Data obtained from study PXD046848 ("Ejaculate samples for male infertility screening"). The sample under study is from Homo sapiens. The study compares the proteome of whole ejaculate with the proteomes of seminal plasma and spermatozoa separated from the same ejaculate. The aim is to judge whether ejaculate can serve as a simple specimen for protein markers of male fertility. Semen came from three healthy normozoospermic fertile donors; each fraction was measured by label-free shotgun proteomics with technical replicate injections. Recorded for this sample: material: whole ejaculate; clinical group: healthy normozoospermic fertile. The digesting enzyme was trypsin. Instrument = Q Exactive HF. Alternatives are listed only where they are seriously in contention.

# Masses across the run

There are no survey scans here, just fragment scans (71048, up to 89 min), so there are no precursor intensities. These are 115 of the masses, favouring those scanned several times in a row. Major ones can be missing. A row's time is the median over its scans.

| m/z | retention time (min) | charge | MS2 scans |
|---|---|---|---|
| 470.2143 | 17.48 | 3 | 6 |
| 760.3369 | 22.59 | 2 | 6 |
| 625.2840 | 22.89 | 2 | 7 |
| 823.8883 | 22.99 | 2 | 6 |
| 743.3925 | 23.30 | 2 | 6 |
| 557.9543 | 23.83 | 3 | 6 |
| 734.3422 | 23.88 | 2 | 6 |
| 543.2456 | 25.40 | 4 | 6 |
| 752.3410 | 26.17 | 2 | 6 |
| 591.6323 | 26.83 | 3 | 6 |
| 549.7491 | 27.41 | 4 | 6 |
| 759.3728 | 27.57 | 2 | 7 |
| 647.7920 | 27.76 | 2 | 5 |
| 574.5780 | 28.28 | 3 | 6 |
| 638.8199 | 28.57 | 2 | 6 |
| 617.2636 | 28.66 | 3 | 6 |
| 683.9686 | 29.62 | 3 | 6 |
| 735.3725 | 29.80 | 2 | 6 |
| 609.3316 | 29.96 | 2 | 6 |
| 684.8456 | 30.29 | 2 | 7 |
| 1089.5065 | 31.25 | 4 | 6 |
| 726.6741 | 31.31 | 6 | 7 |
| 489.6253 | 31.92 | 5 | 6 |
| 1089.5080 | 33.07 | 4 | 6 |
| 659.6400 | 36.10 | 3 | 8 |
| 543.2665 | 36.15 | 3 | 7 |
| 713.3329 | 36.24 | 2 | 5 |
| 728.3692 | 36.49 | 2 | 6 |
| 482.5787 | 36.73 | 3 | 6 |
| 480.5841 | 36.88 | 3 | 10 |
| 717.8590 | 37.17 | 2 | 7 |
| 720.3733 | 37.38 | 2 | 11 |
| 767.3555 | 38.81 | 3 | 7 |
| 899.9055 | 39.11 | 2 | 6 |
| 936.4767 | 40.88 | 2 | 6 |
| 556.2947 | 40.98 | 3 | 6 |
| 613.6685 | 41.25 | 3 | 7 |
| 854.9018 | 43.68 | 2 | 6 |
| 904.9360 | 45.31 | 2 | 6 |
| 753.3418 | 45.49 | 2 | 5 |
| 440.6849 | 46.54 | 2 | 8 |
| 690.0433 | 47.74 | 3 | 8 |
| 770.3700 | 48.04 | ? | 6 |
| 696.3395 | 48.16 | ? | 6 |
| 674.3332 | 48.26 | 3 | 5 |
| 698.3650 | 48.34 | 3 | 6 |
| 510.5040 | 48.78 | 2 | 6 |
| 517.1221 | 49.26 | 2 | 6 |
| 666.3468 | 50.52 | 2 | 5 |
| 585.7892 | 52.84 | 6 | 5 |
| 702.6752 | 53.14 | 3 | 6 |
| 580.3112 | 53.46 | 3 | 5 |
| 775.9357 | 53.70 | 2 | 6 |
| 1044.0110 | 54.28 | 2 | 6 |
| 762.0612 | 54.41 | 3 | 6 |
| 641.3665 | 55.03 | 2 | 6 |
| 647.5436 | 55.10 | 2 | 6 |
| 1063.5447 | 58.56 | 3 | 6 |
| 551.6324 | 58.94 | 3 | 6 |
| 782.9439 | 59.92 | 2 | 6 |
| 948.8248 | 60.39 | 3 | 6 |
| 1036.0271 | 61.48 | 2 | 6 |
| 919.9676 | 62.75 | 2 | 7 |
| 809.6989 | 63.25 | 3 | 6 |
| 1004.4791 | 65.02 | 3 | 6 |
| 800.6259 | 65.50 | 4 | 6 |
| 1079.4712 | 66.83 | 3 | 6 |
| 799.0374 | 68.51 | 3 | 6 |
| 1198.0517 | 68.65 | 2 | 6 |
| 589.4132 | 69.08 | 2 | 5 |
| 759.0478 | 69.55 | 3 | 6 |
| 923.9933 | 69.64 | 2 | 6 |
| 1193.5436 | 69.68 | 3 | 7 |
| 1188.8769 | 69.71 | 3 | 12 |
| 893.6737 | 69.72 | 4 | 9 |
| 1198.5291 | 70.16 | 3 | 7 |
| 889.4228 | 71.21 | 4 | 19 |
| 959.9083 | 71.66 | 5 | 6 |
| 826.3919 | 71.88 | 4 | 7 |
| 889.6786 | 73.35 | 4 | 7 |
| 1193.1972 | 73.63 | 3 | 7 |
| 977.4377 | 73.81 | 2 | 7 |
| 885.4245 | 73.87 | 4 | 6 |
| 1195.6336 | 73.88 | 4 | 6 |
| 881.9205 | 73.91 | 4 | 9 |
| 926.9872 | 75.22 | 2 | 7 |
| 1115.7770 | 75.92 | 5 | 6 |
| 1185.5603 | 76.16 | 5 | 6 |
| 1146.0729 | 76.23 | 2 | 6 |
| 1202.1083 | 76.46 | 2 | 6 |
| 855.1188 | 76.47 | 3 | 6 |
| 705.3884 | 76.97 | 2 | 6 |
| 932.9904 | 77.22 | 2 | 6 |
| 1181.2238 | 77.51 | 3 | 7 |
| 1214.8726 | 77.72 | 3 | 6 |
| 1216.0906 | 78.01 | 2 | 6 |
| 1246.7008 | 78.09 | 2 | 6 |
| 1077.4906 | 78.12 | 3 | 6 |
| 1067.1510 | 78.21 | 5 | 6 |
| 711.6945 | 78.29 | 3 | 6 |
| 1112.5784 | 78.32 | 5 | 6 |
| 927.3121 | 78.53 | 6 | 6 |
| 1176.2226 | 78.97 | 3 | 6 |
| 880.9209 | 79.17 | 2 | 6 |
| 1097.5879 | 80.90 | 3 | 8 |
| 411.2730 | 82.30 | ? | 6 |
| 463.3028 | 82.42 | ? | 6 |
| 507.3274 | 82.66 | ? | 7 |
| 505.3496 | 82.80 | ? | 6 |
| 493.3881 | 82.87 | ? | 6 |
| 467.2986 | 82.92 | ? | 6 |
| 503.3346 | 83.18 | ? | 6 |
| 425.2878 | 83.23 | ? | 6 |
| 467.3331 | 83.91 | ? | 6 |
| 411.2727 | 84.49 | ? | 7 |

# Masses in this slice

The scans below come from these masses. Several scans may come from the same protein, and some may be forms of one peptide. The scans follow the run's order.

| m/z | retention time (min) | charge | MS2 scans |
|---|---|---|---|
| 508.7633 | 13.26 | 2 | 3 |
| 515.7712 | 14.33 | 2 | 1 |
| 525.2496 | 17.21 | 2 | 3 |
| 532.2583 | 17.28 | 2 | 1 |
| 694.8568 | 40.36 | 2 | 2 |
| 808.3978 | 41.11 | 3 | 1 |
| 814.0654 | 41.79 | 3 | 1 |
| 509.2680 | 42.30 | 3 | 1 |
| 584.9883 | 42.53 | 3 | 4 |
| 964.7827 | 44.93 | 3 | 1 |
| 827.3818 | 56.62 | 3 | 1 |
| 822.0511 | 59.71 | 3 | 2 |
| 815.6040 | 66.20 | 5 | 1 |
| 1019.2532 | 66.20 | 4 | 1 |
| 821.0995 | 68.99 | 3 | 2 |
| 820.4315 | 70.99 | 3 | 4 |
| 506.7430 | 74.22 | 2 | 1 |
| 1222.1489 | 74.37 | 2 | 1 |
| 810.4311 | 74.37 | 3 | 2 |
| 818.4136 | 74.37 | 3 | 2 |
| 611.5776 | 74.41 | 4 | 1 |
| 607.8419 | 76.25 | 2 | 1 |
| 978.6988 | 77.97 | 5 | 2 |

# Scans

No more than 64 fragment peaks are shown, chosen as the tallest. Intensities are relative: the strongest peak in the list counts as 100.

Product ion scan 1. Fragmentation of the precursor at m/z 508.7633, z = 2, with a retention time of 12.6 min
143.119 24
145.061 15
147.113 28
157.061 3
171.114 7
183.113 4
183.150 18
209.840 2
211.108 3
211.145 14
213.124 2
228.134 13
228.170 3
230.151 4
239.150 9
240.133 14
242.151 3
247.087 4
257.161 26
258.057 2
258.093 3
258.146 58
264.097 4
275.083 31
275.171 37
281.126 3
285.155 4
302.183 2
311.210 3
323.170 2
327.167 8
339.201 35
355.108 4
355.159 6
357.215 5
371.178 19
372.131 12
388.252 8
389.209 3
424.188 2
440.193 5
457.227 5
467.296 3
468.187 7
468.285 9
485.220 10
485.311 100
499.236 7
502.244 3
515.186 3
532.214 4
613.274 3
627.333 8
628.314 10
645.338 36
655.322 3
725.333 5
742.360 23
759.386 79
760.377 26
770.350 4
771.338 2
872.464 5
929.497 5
Matched peaks:
y4 485.311
y6 759.386
b3 258.146
y2 275.171
y5 645.338
PIQ internal 339.201
y1 147.113
y2-H2O 257.161
GI-CO internal 143.119
b7 742.360
PI-CO internal 183.150
b2 145.061
b3-H2O 240.133
PI internal 211.145
IN internal 228.134
NC(+57.02)P internal 372.131
INC(+57.02)P internal 485.220
y5-NH3 628.314
y4-NH3 468.285
y3 388.252
C(+57.02)PIQ internal 499.236
GI internal 171.114
b4-NH3 355.159
y7 872.464
b7-NH3 725.333
y8 929.497
b5 532.214
a3 230.151
GIN internal 285.155
y4-H2O 467.296
b5-NH3 515.186
C(+57.02)P internal 258.093
IQ internal 242.151
y5++ 323.170
Putative peptide: SGINC(+57.02)PIQK [0.99]

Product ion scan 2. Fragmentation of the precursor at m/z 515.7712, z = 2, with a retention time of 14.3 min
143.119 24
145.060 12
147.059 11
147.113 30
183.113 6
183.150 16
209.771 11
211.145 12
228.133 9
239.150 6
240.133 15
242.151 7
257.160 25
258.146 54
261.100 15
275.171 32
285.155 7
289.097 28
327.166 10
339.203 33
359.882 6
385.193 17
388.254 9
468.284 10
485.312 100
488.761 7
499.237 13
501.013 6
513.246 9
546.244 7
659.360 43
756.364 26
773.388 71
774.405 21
Against scan 1, this peptide measures about 14.02 Da heavier. Shared peaks include scan 1's b2, b3, y1, y2, y3 and y4. Moved by the same mass: that scan's b5 to 546.244, b7 to 756.364, y5 to 659.360, y6 to 773.388.
Matched peaks:
y4 485.312
y6 773.388
b3 258.146
y5 659.360
PIQ internal 339.203
y2 275.171
y1 147.113
NC(+71.04) internal 289.097
b7 756.364
y2-H2O 257.160
C(+71.04)PI internal 385.193
PI-CO internal 183.150
b3-H2O 240.133
NC(+71.04)-CO internal 261.100
INC(+71.04)P internal 499.237
PI internal 211.145
b2 145.060
y4-NH3 468.284
C(+71.04)PIQ internal 513.246
y3 388.254
IN internal 228.133
b5 546.244
GIN internal 285.155
IQ internal 242.151
Putative peptide: SGINC(+71.04)PIQK [0.90]

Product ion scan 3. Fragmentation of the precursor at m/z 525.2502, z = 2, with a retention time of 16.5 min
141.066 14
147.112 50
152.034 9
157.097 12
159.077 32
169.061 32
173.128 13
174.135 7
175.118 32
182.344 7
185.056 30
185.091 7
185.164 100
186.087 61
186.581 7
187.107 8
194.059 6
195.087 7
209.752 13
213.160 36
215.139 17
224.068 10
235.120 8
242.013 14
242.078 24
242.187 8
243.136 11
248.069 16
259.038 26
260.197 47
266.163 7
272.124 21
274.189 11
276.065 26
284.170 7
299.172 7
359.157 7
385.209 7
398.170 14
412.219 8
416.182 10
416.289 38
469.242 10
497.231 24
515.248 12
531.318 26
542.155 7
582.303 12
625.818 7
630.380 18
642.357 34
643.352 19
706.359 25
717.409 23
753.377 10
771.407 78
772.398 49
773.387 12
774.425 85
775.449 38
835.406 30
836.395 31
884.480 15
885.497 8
Matched peaks:
y8 774.425
y1 147.112
y2 260.197
y4 416.289
y5 531.318
b2 276.065
y7 717.409
VDG internal 272.124
y6 630.380
a2 248.069
y2-H2O 242.187
y5++ 266.163
GSVD internal 359.157
DGVI internal 385.209
Putative peptide: DC(+57.02)GSVDGVIK [0.99]

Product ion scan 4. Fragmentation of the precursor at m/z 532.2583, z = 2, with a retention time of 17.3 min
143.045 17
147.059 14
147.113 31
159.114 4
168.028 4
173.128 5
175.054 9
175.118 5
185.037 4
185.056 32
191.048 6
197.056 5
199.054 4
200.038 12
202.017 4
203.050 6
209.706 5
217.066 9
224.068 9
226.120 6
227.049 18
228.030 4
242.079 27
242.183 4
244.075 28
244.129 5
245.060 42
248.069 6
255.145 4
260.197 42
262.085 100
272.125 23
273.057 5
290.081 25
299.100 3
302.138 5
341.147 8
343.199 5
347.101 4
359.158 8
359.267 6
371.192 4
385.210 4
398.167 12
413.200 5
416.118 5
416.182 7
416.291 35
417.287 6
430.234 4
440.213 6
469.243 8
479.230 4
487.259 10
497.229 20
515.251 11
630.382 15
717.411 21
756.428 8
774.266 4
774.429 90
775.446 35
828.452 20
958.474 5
Relative to scan 3, the neutral mass is about 14.02 Da heavier. Recurring here: scan 3's y1, y2, y4, y6, y7 and y8. Moved by the same mass: scan 3's b2 to 290.081.
Matched peaks:
a2 262.085
y8 774.429
y2 260.197
y4 416.291
y1 147.113
b2 290.081
VDG internal 272.125
y7 717.411
y6 630.382
y8-H2O 756.428
GSVD internal 359.158
y3 359.267
GSV-H2O internal 226.120
GSV internal 244.129
b4-H2O 416.118
b3 347.101
VDGV internal 371.192
DGVI internal 385.210
Putative peptide: DC(+71.04)GSVDGVIK [0.75] / anything else [0.25]

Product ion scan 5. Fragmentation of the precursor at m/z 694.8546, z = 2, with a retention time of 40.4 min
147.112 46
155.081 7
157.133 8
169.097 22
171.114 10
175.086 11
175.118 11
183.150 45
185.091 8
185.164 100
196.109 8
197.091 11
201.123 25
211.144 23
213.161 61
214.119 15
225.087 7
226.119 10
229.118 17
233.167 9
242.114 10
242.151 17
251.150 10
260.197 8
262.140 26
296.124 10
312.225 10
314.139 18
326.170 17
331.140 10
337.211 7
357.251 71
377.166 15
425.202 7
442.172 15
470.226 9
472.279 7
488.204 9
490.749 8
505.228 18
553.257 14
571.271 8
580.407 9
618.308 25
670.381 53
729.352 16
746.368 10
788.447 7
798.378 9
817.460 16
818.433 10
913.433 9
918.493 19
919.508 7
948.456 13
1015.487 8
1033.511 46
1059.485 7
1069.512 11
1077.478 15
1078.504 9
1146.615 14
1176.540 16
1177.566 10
Matched peaks:
a2 185.164
b2 213.161
y1 147.112
y2 262.140
y5 618.308
y4 505.228
y6-NH3 729.352
y9 1176.540
y3 377.166
y8 1077.478
y7 948.456
b3 312.225
y6 746.368
y4-NH3 488.204
y8-H2O 1059.485
Putative peptide: LVVEW(+15.99)QLQDDK [0.90]

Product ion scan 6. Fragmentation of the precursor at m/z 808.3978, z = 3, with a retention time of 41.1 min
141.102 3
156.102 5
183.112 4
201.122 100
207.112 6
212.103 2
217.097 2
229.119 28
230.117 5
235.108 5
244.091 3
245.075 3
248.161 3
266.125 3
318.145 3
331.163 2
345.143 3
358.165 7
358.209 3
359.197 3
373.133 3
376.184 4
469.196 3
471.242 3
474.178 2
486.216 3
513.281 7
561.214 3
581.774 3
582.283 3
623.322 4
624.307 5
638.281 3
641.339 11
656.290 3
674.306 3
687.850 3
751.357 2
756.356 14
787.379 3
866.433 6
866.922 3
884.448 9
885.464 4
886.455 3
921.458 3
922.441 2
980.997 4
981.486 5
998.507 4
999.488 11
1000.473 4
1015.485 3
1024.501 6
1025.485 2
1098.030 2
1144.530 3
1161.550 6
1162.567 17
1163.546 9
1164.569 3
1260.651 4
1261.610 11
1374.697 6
Matched peaks: none made
Putative peptide: none found

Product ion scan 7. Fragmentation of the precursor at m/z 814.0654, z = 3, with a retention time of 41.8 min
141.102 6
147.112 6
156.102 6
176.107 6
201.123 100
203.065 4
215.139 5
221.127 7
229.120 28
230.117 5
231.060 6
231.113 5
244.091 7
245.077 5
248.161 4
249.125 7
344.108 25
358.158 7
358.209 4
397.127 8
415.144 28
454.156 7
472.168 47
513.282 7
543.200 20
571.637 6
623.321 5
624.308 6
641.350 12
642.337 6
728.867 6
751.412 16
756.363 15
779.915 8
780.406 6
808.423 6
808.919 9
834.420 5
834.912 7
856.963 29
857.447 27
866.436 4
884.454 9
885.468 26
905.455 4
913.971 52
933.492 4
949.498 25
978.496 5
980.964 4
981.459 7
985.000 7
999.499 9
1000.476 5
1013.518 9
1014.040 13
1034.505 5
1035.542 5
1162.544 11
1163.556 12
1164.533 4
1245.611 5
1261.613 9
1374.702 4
Matched peaks: none made
Putative peptide: unassigned

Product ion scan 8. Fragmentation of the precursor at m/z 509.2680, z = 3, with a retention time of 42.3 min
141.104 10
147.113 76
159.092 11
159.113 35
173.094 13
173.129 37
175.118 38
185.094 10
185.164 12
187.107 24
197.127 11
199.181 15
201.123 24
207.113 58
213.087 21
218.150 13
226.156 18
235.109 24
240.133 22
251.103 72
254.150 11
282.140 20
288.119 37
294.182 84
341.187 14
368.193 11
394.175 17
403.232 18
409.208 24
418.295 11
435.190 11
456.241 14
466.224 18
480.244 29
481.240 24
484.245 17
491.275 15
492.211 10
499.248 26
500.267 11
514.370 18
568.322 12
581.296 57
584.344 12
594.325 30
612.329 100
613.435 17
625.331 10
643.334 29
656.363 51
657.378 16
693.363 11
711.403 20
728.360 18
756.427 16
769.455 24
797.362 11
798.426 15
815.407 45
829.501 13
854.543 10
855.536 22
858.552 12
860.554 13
Matched peaks:
b6 612.329
y2 294.182
y1 147.113
y5 581.296
y7 815.407
TAD internal 288.119
b6-H2O 594.325
y4 480.244
b5 499.248
y3 409.208
b5-H2O 481.240
y5-H2O++ 282.140
b7 711.403
y6 728.360
b2 226.156
b8 798.426
b3 341.187
a6 584.344
FTAD internal 435.190
Putative peptide: KPDGTLVSFTADFK [0.99]

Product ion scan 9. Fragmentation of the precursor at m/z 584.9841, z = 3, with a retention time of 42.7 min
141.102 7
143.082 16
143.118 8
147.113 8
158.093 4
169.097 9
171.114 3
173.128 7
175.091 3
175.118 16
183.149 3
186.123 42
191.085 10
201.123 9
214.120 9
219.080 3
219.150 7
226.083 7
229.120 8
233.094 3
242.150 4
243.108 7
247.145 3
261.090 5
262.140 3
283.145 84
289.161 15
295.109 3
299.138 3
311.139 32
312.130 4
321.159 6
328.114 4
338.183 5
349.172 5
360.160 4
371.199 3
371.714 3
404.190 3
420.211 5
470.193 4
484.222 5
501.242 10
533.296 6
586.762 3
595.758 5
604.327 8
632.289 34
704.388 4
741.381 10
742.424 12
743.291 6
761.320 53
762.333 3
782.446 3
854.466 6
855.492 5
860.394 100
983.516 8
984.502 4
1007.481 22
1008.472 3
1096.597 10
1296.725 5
Matched peaks:
a2 186.123
b3-NH3 311.139
y10 1096.597
y7 741.381
b2 214.120
y6 604.327
y9 983.516
y1 147.113
y5 533.296
y8 854.466
y12 1296.725
y4 420.211
y3 349.172
y13-NH3++ 704.388
y7++ 371.199
y3++ 175.091
y2 262.140
Putative peptide: NVNQSLLELHALASDK selected as M+1 [0.98]

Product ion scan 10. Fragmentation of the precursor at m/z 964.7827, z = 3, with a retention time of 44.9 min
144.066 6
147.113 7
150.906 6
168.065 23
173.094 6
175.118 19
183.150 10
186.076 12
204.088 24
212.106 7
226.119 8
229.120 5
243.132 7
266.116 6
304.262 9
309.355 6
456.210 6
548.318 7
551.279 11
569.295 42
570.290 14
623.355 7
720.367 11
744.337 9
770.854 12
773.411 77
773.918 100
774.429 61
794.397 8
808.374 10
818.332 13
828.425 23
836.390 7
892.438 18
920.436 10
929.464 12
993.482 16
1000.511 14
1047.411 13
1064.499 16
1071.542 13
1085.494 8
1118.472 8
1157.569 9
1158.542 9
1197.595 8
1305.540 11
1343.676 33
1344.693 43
Matched peaks:
b6 569.295
y1 175.118
y10 1064.499
y9 993.482
y11-CH4SO 1071.542
y9-CH4SO 929.464
y6 720.367
b6-H2O 551.279
y23++ 1085.494
b9 794.397
y4 548.318
b5 456.210
Putative peptide: VGDSPIPGAGAYADDTAGAAAATGN(+0.98)GDILM(+15.99)R [0.85] / anything else [0.15]

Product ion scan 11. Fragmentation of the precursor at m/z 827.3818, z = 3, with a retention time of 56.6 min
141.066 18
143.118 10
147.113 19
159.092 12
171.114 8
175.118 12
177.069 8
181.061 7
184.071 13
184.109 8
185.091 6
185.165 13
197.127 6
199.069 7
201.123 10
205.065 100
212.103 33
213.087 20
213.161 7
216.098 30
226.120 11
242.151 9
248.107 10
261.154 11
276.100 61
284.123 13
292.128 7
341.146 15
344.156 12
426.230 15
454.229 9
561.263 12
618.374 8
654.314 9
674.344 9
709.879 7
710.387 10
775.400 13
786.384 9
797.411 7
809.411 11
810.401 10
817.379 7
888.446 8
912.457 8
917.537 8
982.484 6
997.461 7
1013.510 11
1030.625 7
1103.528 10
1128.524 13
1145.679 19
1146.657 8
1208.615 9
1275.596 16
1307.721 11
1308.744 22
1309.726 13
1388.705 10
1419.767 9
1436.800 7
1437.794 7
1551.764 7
Matched peaks:
b2 205.065
b3 276.100
b3-CH4SO 212.103
y1 147.113
b2-CH4SO 141.066
y11 1275.596
GAPD internal 341.146
APD internal 284.123
y7 775.400
y10 1128.524
y5 561.263
y9 1013.510
y2 261.154
GAP internal 226.120
a3 248.107
y12 1388.705
PDAGL internal 454.229
y6 674.344
AGL internal 242.151
y8 912.457
a2 177.069
y13 1551.764
Putative peptide: M(+15.99)GAPDAGLAEYLFDTHTLGNENK [0.99]

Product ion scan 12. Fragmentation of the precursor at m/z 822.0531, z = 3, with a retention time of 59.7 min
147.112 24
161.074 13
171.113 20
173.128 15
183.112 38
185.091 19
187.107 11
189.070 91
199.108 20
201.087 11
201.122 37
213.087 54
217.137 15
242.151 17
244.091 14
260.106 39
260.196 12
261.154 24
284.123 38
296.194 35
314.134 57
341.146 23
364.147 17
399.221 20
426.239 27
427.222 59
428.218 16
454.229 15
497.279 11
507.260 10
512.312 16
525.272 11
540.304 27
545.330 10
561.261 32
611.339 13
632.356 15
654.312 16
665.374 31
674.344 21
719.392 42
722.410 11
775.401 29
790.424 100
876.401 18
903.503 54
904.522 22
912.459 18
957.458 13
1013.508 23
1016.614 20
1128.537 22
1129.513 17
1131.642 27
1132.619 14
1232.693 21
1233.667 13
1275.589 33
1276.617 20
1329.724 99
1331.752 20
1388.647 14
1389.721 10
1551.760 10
Compared with scan 11, the neutral mass is about 15.99 Da lighter. The peaks in common include that scan's y5, y6, y7, y8, y9, y10, y11 and y13. Shifted by that mass: scan 11's b3 to 260.106.
Matched peaks:
b2 189.070
b3 260.106
APD internal 284.123
y11 1275.589
y5 561.261
y7 775.401
y2 261.154
y1 147.112
y9 1013.508
GAPD internal 341.146
y10 1128.537
y6 674.344
y8 912.459
y15++ 876.401
AGL internal 242.151
PDAGL internal 454.229
DAG internal 244.091
a2 161.074
y13 1551.760
y9++ 507.260
Putative peptide: MGAPDAGLAEYLFDTHTLGNENK [0.99]
Probably co-isolated: VTIPTDLIASSGDIIK [z=2] - b2 201.122, y2 260.196, b5 512.312, y5 545.330, y7 719.392, y13 1329.724

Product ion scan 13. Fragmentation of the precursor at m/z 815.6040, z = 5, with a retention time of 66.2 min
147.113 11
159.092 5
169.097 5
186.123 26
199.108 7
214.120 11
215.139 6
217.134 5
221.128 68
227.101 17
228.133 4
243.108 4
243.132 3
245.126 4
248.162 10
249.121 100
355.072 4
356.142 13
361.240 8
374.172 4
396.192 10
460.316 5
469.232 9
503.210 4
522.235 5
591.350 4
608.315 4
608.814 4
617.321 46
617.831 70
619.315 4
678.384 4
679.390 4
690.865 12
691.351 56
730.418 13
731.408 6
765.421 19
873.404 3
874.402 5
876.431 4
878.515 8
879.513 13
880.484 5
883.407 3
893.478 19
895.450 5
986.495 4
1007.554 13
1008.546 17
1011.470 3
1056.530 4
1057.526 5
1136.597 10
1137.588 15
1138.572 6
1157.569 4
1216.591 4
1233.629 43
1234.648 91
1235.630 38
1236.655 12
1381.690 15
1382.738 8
Matched peaks:
y11-H2O++ 691.351
y5 617.321
a2 186.123
y7 893.478
y11-H2O 1381.690
y6 730.418
y1 147.113
b2 214.120
y8 iso1 1057.526
y7-NH3 876.431
y8 1056.530
y9 1157.569
Putative peptide: NVNQSLLELHALASDKGDPHLC(+57.02)DFLETYYLNEQVK [0.60] / anything else [0.40]
Probably co-isolated: TFFPEEISSMVLTK [z=2] - y2 248.162, b2 249.121, b3 396.192, y4 460.316, y5 591.350, y6 678.384, y7 765.421

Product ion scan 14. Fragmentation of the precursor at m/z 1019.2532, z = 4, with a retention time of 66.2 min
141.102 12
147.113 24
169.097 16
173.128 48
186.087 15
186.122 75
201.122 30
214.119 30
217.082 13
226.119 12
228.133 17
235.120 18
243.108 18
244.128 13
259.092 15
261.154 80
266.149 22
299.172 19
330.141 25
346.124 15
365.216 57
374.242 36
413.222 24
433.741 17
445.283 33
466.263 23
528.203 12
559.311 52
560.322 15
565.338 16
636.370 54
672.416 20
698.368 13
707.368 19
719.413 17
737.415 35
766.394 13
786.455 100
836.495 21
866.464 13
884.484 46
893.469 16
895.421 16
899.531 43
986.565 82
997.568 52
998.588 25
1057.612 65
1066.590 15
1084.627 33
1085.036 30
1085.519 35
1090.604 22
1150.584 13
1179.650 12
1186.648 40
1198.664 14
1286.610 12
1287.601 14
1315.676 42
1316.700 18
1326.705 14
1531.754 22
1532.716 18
Matched peaks:
a2 186.122
b12-NH3 1315.676
y3 374.242
b2 214.119
y17++ 1085.036
y1 147.113
y7 893.469
y10 1286.610
Putative peptide: NVNQSLLELHALASDKGDPHLC(+57.02)DFLETYYLNEQVK [0.60] / anything else [0.40]
Probably co-isolated: TVPPAVTGITFLSGGQSEEEASINLNAINK [z=3] - b2 201.122, y2 261.154, b5 466.263, b6 565.338, y8 899.531, y9 986.565, y11 1186.648, y14 1531.754

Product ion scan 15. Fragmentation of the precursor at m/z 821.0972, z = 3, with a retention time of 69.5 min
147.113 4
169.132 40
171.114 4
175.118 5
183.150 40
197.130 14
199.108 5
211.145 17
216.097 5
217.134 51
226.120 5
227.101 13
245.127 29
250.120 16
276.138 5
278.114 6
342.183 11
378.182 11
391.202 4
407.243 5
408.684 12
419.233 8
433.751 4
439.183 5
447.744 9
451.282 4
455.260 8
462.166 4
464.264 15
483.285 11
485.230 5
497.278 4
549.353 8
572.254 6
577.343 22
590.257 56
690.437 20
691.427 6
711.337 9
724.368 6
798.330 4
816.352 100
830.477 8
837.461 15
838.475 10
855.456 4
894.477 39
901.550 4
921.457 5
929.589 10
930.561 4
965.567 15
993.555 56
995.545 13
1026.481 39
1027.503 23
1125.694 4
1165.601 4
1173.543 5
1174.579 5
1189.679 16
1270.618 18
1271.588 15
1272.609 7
Matched peaks:
b10 993.555
b9 894.477
b6 577.343
b7 690.437
b12 1189.679
b5 464.264
b8 837.461
b9++ 447.744
a6 549.353
b8++ 419.233
b16++ 830.477
y11 1272.609
PEPD internal 439.183
b4 407.243
y1 147.113
b10++ 497.278
b2 171.114
y4-NH3 462.166
Putative peptide: AVVHGILM(+15.99)GVPVP(+15.99)FPIPEPDGC(+57.02)K [0.15] / AVVHGILM(+15.99)GVPVPFP(+15.99)IPEPDGC(+57.02)K [0.15] / AVVHGILM(+15.99)GVPVPFPIPEP(+15.99)DGC(+57.02)K [0.10] / AVVHGILM(+15.99)GVPVPFPIP(+15.99)EPDGC(+57.02)K [0.10] / anything else [0.50]

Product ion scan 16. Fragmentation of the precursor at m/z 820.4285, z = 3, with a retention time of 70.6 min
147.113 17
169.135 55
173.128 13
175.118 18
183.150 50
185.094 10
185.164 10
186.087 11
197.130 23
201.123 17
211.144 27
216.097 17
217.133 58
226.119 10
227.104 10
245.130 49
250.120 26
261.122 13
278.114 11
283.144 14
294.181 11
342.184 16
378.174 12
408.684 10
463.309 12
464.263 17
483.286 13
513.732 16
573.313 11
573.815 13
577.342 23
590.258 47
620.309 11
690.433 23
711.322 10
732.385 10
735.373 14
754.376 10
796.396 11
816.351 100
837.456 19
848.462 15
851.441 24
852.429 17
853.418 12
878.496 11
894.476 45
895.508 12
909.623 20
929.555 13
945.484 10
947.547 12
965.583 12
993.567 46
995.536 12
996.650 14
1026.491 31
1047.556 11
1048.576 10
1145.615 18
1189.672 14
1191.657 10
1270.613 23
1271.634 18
Matched peaks: none made
Putative peptide: no peptide assigned

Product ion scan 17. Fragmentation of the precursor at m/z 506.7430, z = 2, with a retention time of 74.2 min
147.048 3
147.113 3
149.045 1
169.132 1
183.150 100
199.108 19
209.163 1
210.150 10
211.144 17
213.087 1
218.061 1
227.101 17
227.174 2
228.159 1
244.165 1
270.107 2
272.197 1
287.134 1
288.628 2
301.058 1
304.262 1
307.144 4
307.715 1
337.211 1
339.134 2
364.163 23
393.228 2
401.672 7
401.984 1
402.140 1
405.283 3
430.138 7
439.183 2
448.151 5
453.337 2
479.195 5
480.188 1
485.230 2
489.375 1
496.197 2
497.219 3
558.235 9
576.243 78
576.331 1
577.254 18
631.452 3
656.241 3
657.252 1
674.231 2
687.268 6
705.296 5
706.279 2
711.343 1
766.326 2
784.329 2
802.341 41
Matched peaks:
a2 183.150
y5 576.243
y7 802.341
y3 364.163
PE-CO internal 199.108
b2 211.144
PE internal 227.101
y5-H2O 558.235
y7++ 401.672
PDGC(+57.02) internal 430.138
y6-H2O 687.268
y6 705.296
y4 479.195
y2 307.144
y1 147.113
PDG internal 270.107
PEPD internal 439.183
y5++ 288.628
y7-H2O 784.329
PD internal 213.087
GC(+57.02) internal 218.061
Putative peptide: PIPEPDGC(+57.02)K [0.99]

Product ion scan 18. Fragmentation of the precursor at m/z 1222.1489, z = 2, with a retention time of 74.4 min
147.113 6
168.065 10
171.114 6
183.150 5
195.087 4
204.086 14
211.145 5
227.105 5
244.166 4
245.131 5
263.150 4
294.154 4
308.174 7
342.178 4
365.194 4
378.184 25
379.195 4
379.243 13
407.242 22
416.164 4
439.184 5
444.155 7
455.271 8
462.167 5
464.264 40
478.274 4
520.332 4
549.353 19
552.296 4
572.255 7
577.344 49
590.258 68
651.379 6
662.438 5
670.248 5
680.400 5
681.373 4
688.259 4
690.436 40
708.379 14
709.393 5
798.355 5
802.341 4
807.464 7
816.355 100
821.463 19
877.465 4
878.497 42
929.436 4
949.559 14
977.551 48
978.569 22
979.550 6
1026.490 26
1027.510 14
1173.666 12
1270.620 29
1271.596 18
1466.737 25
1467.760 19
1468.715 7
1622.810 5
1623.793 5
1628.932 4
Matched peaks:
y7 816.355
y5 590.258
b6 577.344
b10 977.551
b9 878.497
b5 464.264
b7 690.436
y11 1270.620
y9 1026.490
y3 378.184
y13 1466.737
b4 407.242
b8 821.463
a6 549.353
a10 949.559
a4 379.243
b12 1173.666
HGI internal 308.174
y5-H2O 572.255
PDGC(+71.04) internal 444.155
y1 147.113
b2 171.114
a7 662.438
y7-H2O 798.355
PI internal 211.145
PEPD internal 439.184
PI-CO internal 183.150
LM internal 245.131
PEPDGC(+71.04) internal 670.248
b14++ 709.393
y15 1622.810
VHG internal 294.154
PFP internal 342.178
y8 929.436
HG internal 195.087
Putative peptide: AVVHGILMGVPVPFPIPEPDGC(+71.04)K [0.70] / anything else [0.30]

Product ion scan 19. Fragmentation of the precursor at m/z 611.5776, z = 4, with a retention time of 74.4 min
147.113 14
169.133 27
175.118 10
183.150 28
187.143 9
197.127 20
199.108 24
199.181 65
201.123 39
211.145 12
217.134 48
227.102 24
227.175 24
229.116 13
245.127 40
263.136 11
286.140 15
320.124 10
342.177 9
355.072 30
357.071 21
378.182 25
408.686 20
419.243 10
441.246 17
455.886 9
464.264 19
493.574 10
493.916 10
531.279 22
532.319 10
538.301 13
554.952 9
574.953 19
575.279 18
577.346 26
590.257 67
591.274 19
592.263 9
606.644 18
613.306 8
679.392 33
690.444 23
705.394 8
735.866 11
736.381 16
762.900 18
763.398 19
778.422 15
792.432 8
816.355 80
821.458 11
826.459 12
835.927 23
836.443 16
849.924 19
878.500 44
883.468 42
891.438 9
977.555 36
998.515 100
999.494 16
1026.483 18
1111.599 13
Matched peaks:
y7 816.355
y5 590.257
b9 878.500
b10 977.555
b6 577.346
y3 378.182
y7++ 408.686
b5 464.264
y9 1026.483
y1 147.113
PVPFP internal 538.301
b8 821.458
Putative peptide: AVVHGILMGVPVPFPIPEPDGC(+71.04)K [0.40] / anything else [0.60]

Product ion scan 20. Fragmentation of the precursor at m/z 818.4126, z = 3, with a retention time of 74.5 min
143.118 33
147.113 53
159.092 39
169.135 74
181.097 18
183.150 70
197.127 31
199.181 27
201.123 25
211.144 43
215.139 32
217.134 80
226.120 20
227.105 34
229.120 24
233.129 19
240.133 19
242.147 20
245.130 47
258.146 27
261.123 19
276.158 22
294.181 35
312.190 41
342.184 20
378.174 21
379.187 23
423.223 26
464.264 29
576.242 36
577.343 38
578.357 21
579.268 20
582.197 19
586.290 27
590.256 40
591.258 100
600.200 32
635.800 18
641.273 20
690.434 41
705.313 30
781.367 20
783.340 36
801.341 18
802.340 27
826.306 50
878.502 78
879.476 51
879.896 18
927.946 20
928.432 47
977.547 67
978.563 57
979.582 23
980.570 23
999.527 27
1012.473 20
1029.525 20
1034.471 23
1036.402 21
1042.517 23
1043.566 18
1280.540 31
Matched peaks:
b9 878.502
b10 977.547
y1 147.113
y7 826.306
b7 690.434
b6 577.343
y5 576.242
PVP internal 294.181
a2 143.118
y11 1280.540
PFPIPE(+23.96) internal 705.313
b5 464.264
Putative peptide: AVVHGILMGVPVPFPIPEPDGC(+57.02)K plus an aluminium ion in place of three protons (+23.958 Da), site not determined [0.40] / anything else [0.60]

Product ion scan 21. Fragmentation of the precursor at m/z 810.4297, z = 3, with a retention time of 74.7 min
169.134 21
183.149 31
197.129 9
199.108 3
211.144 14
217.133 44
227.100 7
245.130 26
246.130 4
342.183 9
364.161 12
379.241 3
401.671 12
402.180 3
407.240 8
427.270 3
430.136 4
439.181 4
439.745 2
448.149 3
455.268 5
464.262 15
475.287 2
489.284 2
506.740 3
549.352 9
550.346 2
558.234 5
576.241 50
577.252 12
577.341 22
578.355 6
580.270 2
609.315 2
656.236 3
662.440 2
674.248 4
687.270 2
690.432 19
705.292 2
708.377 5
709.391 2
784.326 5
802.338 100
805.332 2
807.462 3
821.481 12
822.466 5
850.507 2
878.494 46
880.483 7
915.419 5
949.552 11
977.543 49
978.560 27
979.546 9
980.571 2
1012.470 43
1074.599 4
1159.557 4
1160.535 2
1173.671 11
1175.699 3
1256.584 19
Relative to scan 17, the neutral mass is about 1416.80 Da heavier. Shared peaks include scan 17's y3, y5, y6, y7 and y7++.
Matched peaks:
y7 802.338
y5 576.241
b10 977.543
b9 878.494
y9 1012.470
PI-CO internal 183.149
LM internal 245.130
b6 577.341
VP-CO internal 169.134
b7 690.432
y11 1256.584
b5 464.262
PI internal 211.144
b8 821.481
y7++ 401.671
y3 364.161
b12 1173.671
VP internal 197.129
a6 549.352
b4 407.240
PE internal 227.100
y5-H2O 558.234
y8 915.419
y7-H2O 784.326
y10 1159.557
b11 1074.599
PDGC(+57.02) internal 430.136
PEPD internal 439.181
y9++ 506.740
PE-CO internal 199.108
PEPDGC(+57.02) internal 656.236
a4 379.241
y6 705.292
y6-H2O 687.270
b9++ 439.745
b14++ 709.391
y10++ 580.270
b10++ 489.284
Putative peptide: AVVHGILMGVPVPFPIPEPDGC(+57.02)K [0.99]

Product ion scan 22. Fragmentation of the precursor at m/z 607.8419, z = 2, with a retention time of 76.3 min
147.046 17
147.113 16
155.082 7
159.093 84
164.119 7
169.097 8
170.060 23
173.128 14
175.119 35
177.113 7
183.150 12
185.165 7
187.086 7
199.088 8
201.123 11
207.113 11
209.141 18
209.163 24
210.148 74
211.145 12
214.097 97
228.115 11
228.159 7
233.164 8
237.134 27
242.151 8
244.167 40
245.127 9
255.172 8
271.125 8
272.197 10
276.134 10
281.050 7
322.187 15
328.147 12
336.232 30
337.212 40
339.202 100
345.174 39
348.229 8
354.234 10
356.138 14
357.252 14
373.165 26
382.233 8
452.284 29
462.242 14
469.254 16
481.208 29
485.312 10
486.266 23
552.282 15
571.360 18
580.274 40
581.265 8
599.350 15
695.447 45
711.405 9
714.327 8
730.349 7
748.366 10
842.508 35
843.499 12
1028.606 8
Matched peaks:
PLQ internal 339.202
imm(W) 159.093
y6 695.447
y2 244.167
a2 345.174
y7 842.508
b2 373.165
y1 147.113
y3 357.252
y4 485.312
y8 1028.606
y6++ 348.229
Putative peptide: WWFPLQLPK [0.99]

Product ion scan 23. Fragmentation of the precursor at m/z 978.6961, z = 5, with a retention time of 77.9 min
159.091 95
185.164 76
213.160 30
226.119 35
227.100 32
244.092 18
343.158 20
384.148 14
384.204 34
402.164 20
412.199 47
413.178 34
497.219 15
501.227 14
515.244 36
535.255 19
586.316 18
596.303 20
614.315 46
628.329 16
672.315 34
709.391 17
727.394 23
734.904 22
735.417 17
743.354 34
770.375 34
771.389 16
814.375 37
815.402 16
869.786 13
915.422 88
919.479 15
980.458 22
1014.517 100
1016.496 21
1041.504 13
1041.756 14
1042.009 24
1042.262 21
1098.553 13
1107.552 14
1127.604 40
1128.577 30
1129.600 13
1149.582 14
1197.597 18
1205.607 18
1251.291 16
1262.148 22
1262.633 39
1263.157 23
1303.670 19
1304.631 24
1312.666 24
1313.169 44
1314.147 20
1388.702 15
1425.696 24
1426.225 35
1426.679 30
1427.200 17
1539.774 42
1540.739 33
Matched peaks:
y9 1014.517
imm(W) 159.091
y8 915.422
a2 185.164
PWQ internal 412.199
b7 614.315
y13 1539.774
y10 1127.604
y7 814.375
PGA internal 226.119
y13++ 770.375
y5 672.315
y6 743.354
y42+++ 1540.739
b2 213.160
y12-NH3 1425.696
b8 727.394
b7-H2O 596.303
y4 535.255
a7 586.316
GGE internal 244.092
b8-H2O 709.391
y33+++ 1251.291
b21-NH3++ 1098.553
Putative peptide: IVGGESALPGAWPWQVSLHVQNVHVC(+57.02)GGSIITPEWIVTAAHC(+57.02)VEK [0.90]

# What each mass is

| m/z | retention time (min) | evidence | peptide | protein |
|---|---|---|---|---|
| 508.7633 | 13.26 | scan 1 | SGINC(+57.02)PIQK | NPC2 |
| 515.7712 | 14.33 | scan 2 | SGINC(+71.04)PIQK | NPC2 |
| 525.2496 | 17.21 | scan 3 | DC(+57.02)GSVDGVIK | NPC2 |
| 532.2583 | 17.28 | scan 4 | DC(+71.04)GSVDGVIK (uncertain) | NPC2, if the peptide is right |
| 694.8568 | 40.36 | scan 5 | LVVEW(+15.99)QLQDDK | NPC2 |
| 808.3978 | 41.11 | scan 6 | not assigned | - |
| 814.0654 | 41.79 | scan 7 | not assigned | - |
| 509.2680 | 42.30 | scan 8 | KPDGTLVSFTADFK | OAF |
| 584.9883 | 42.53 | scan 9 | NVNQSLLELHALASDK selected as M+1 | FTMT |
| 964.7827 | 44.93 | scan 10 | VGDSPIPGAGAYADDTAGAAAATGN(+0.98)GDILM(+15.99)R | AGA |
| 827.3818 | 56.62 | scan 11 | M(+15.99)GAPDAGLAEYLFDTHTLGNENK | FTMT |
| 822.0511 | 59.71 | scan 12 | MGAPDAGLAEYLFDTHTLGNENK | FTMT |
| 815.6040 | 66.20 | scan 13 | NVNQSLLELHALASDKGDPHLC(+57.02)DFLETYYLNEQVK (uncertain) | FTMT, if the peptide is right |
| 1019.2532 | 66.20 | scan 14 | NVNQSLLELHALASDKGDPHLC(+57.02)DFLETYYLNEQVK (uncertain) | FTMT, if the peptide is right |
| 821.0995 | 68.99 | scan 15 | AVVHGILM(+15.99)GVPVP(+15.99)FPIPEPDGC(+57.02)K (only a guess) | NPC2, if the peptide is right |
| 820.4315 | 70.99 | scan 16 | not assigned | - |
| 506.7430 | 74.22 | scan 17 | PIPEPDGC(+57.02)K | NPC2 |
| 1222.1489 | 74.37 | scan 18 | AVVHGILMGVPVPFPIPEPDGC(+71.04)K (uncertain) | NPC2, if the peptide is right |
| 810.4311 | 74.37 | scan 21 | AVVHGILMGVPVPFPIPEPDGC(+57.02)K | NPC2 |
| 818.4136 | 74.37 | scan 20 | AVVHGILMGVPVPFPIPEPDGC(+57.02)K + an aluminium ion in place of three protons (+23.958 Da) (site open) (only a guess) | NPC2, if the peptide is right |
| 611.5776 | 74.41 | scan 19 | AVVHGILMGVPVPFPIPEPDGC(+71.04)K (only a guess) | NPC2, if the peptide is right |
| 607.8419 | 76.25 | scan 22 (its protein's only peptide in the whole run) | WWFPLQLPK | GLB1L (rests on one peptide) |
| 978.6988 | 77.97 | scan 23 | IVGGESALPGAWPWQVSLHVQNVHVC(+57.02)GGSIITPEWIVTAAHC(+57.02)VEK | - |

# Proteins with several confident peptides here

- Scans 1, 2, 3, 5, 17 and 21: 5 peptides of NPC intracellular cholesterol transporter 2 (NPC2, P61916). These scans cover residues 26-35, 72-103 and 124-134 of its 151 residues. Scans 4, 15, 18, 19 and 20 may belong here too.
- Scans 9, 11 and 12: 2 peptides of Ferritin, mitochondrial (FTMT, Q8N4E7). These scans cover residues 169-184 and 218-240 of its 242 residues. Scans 13 and 14 may belong here too.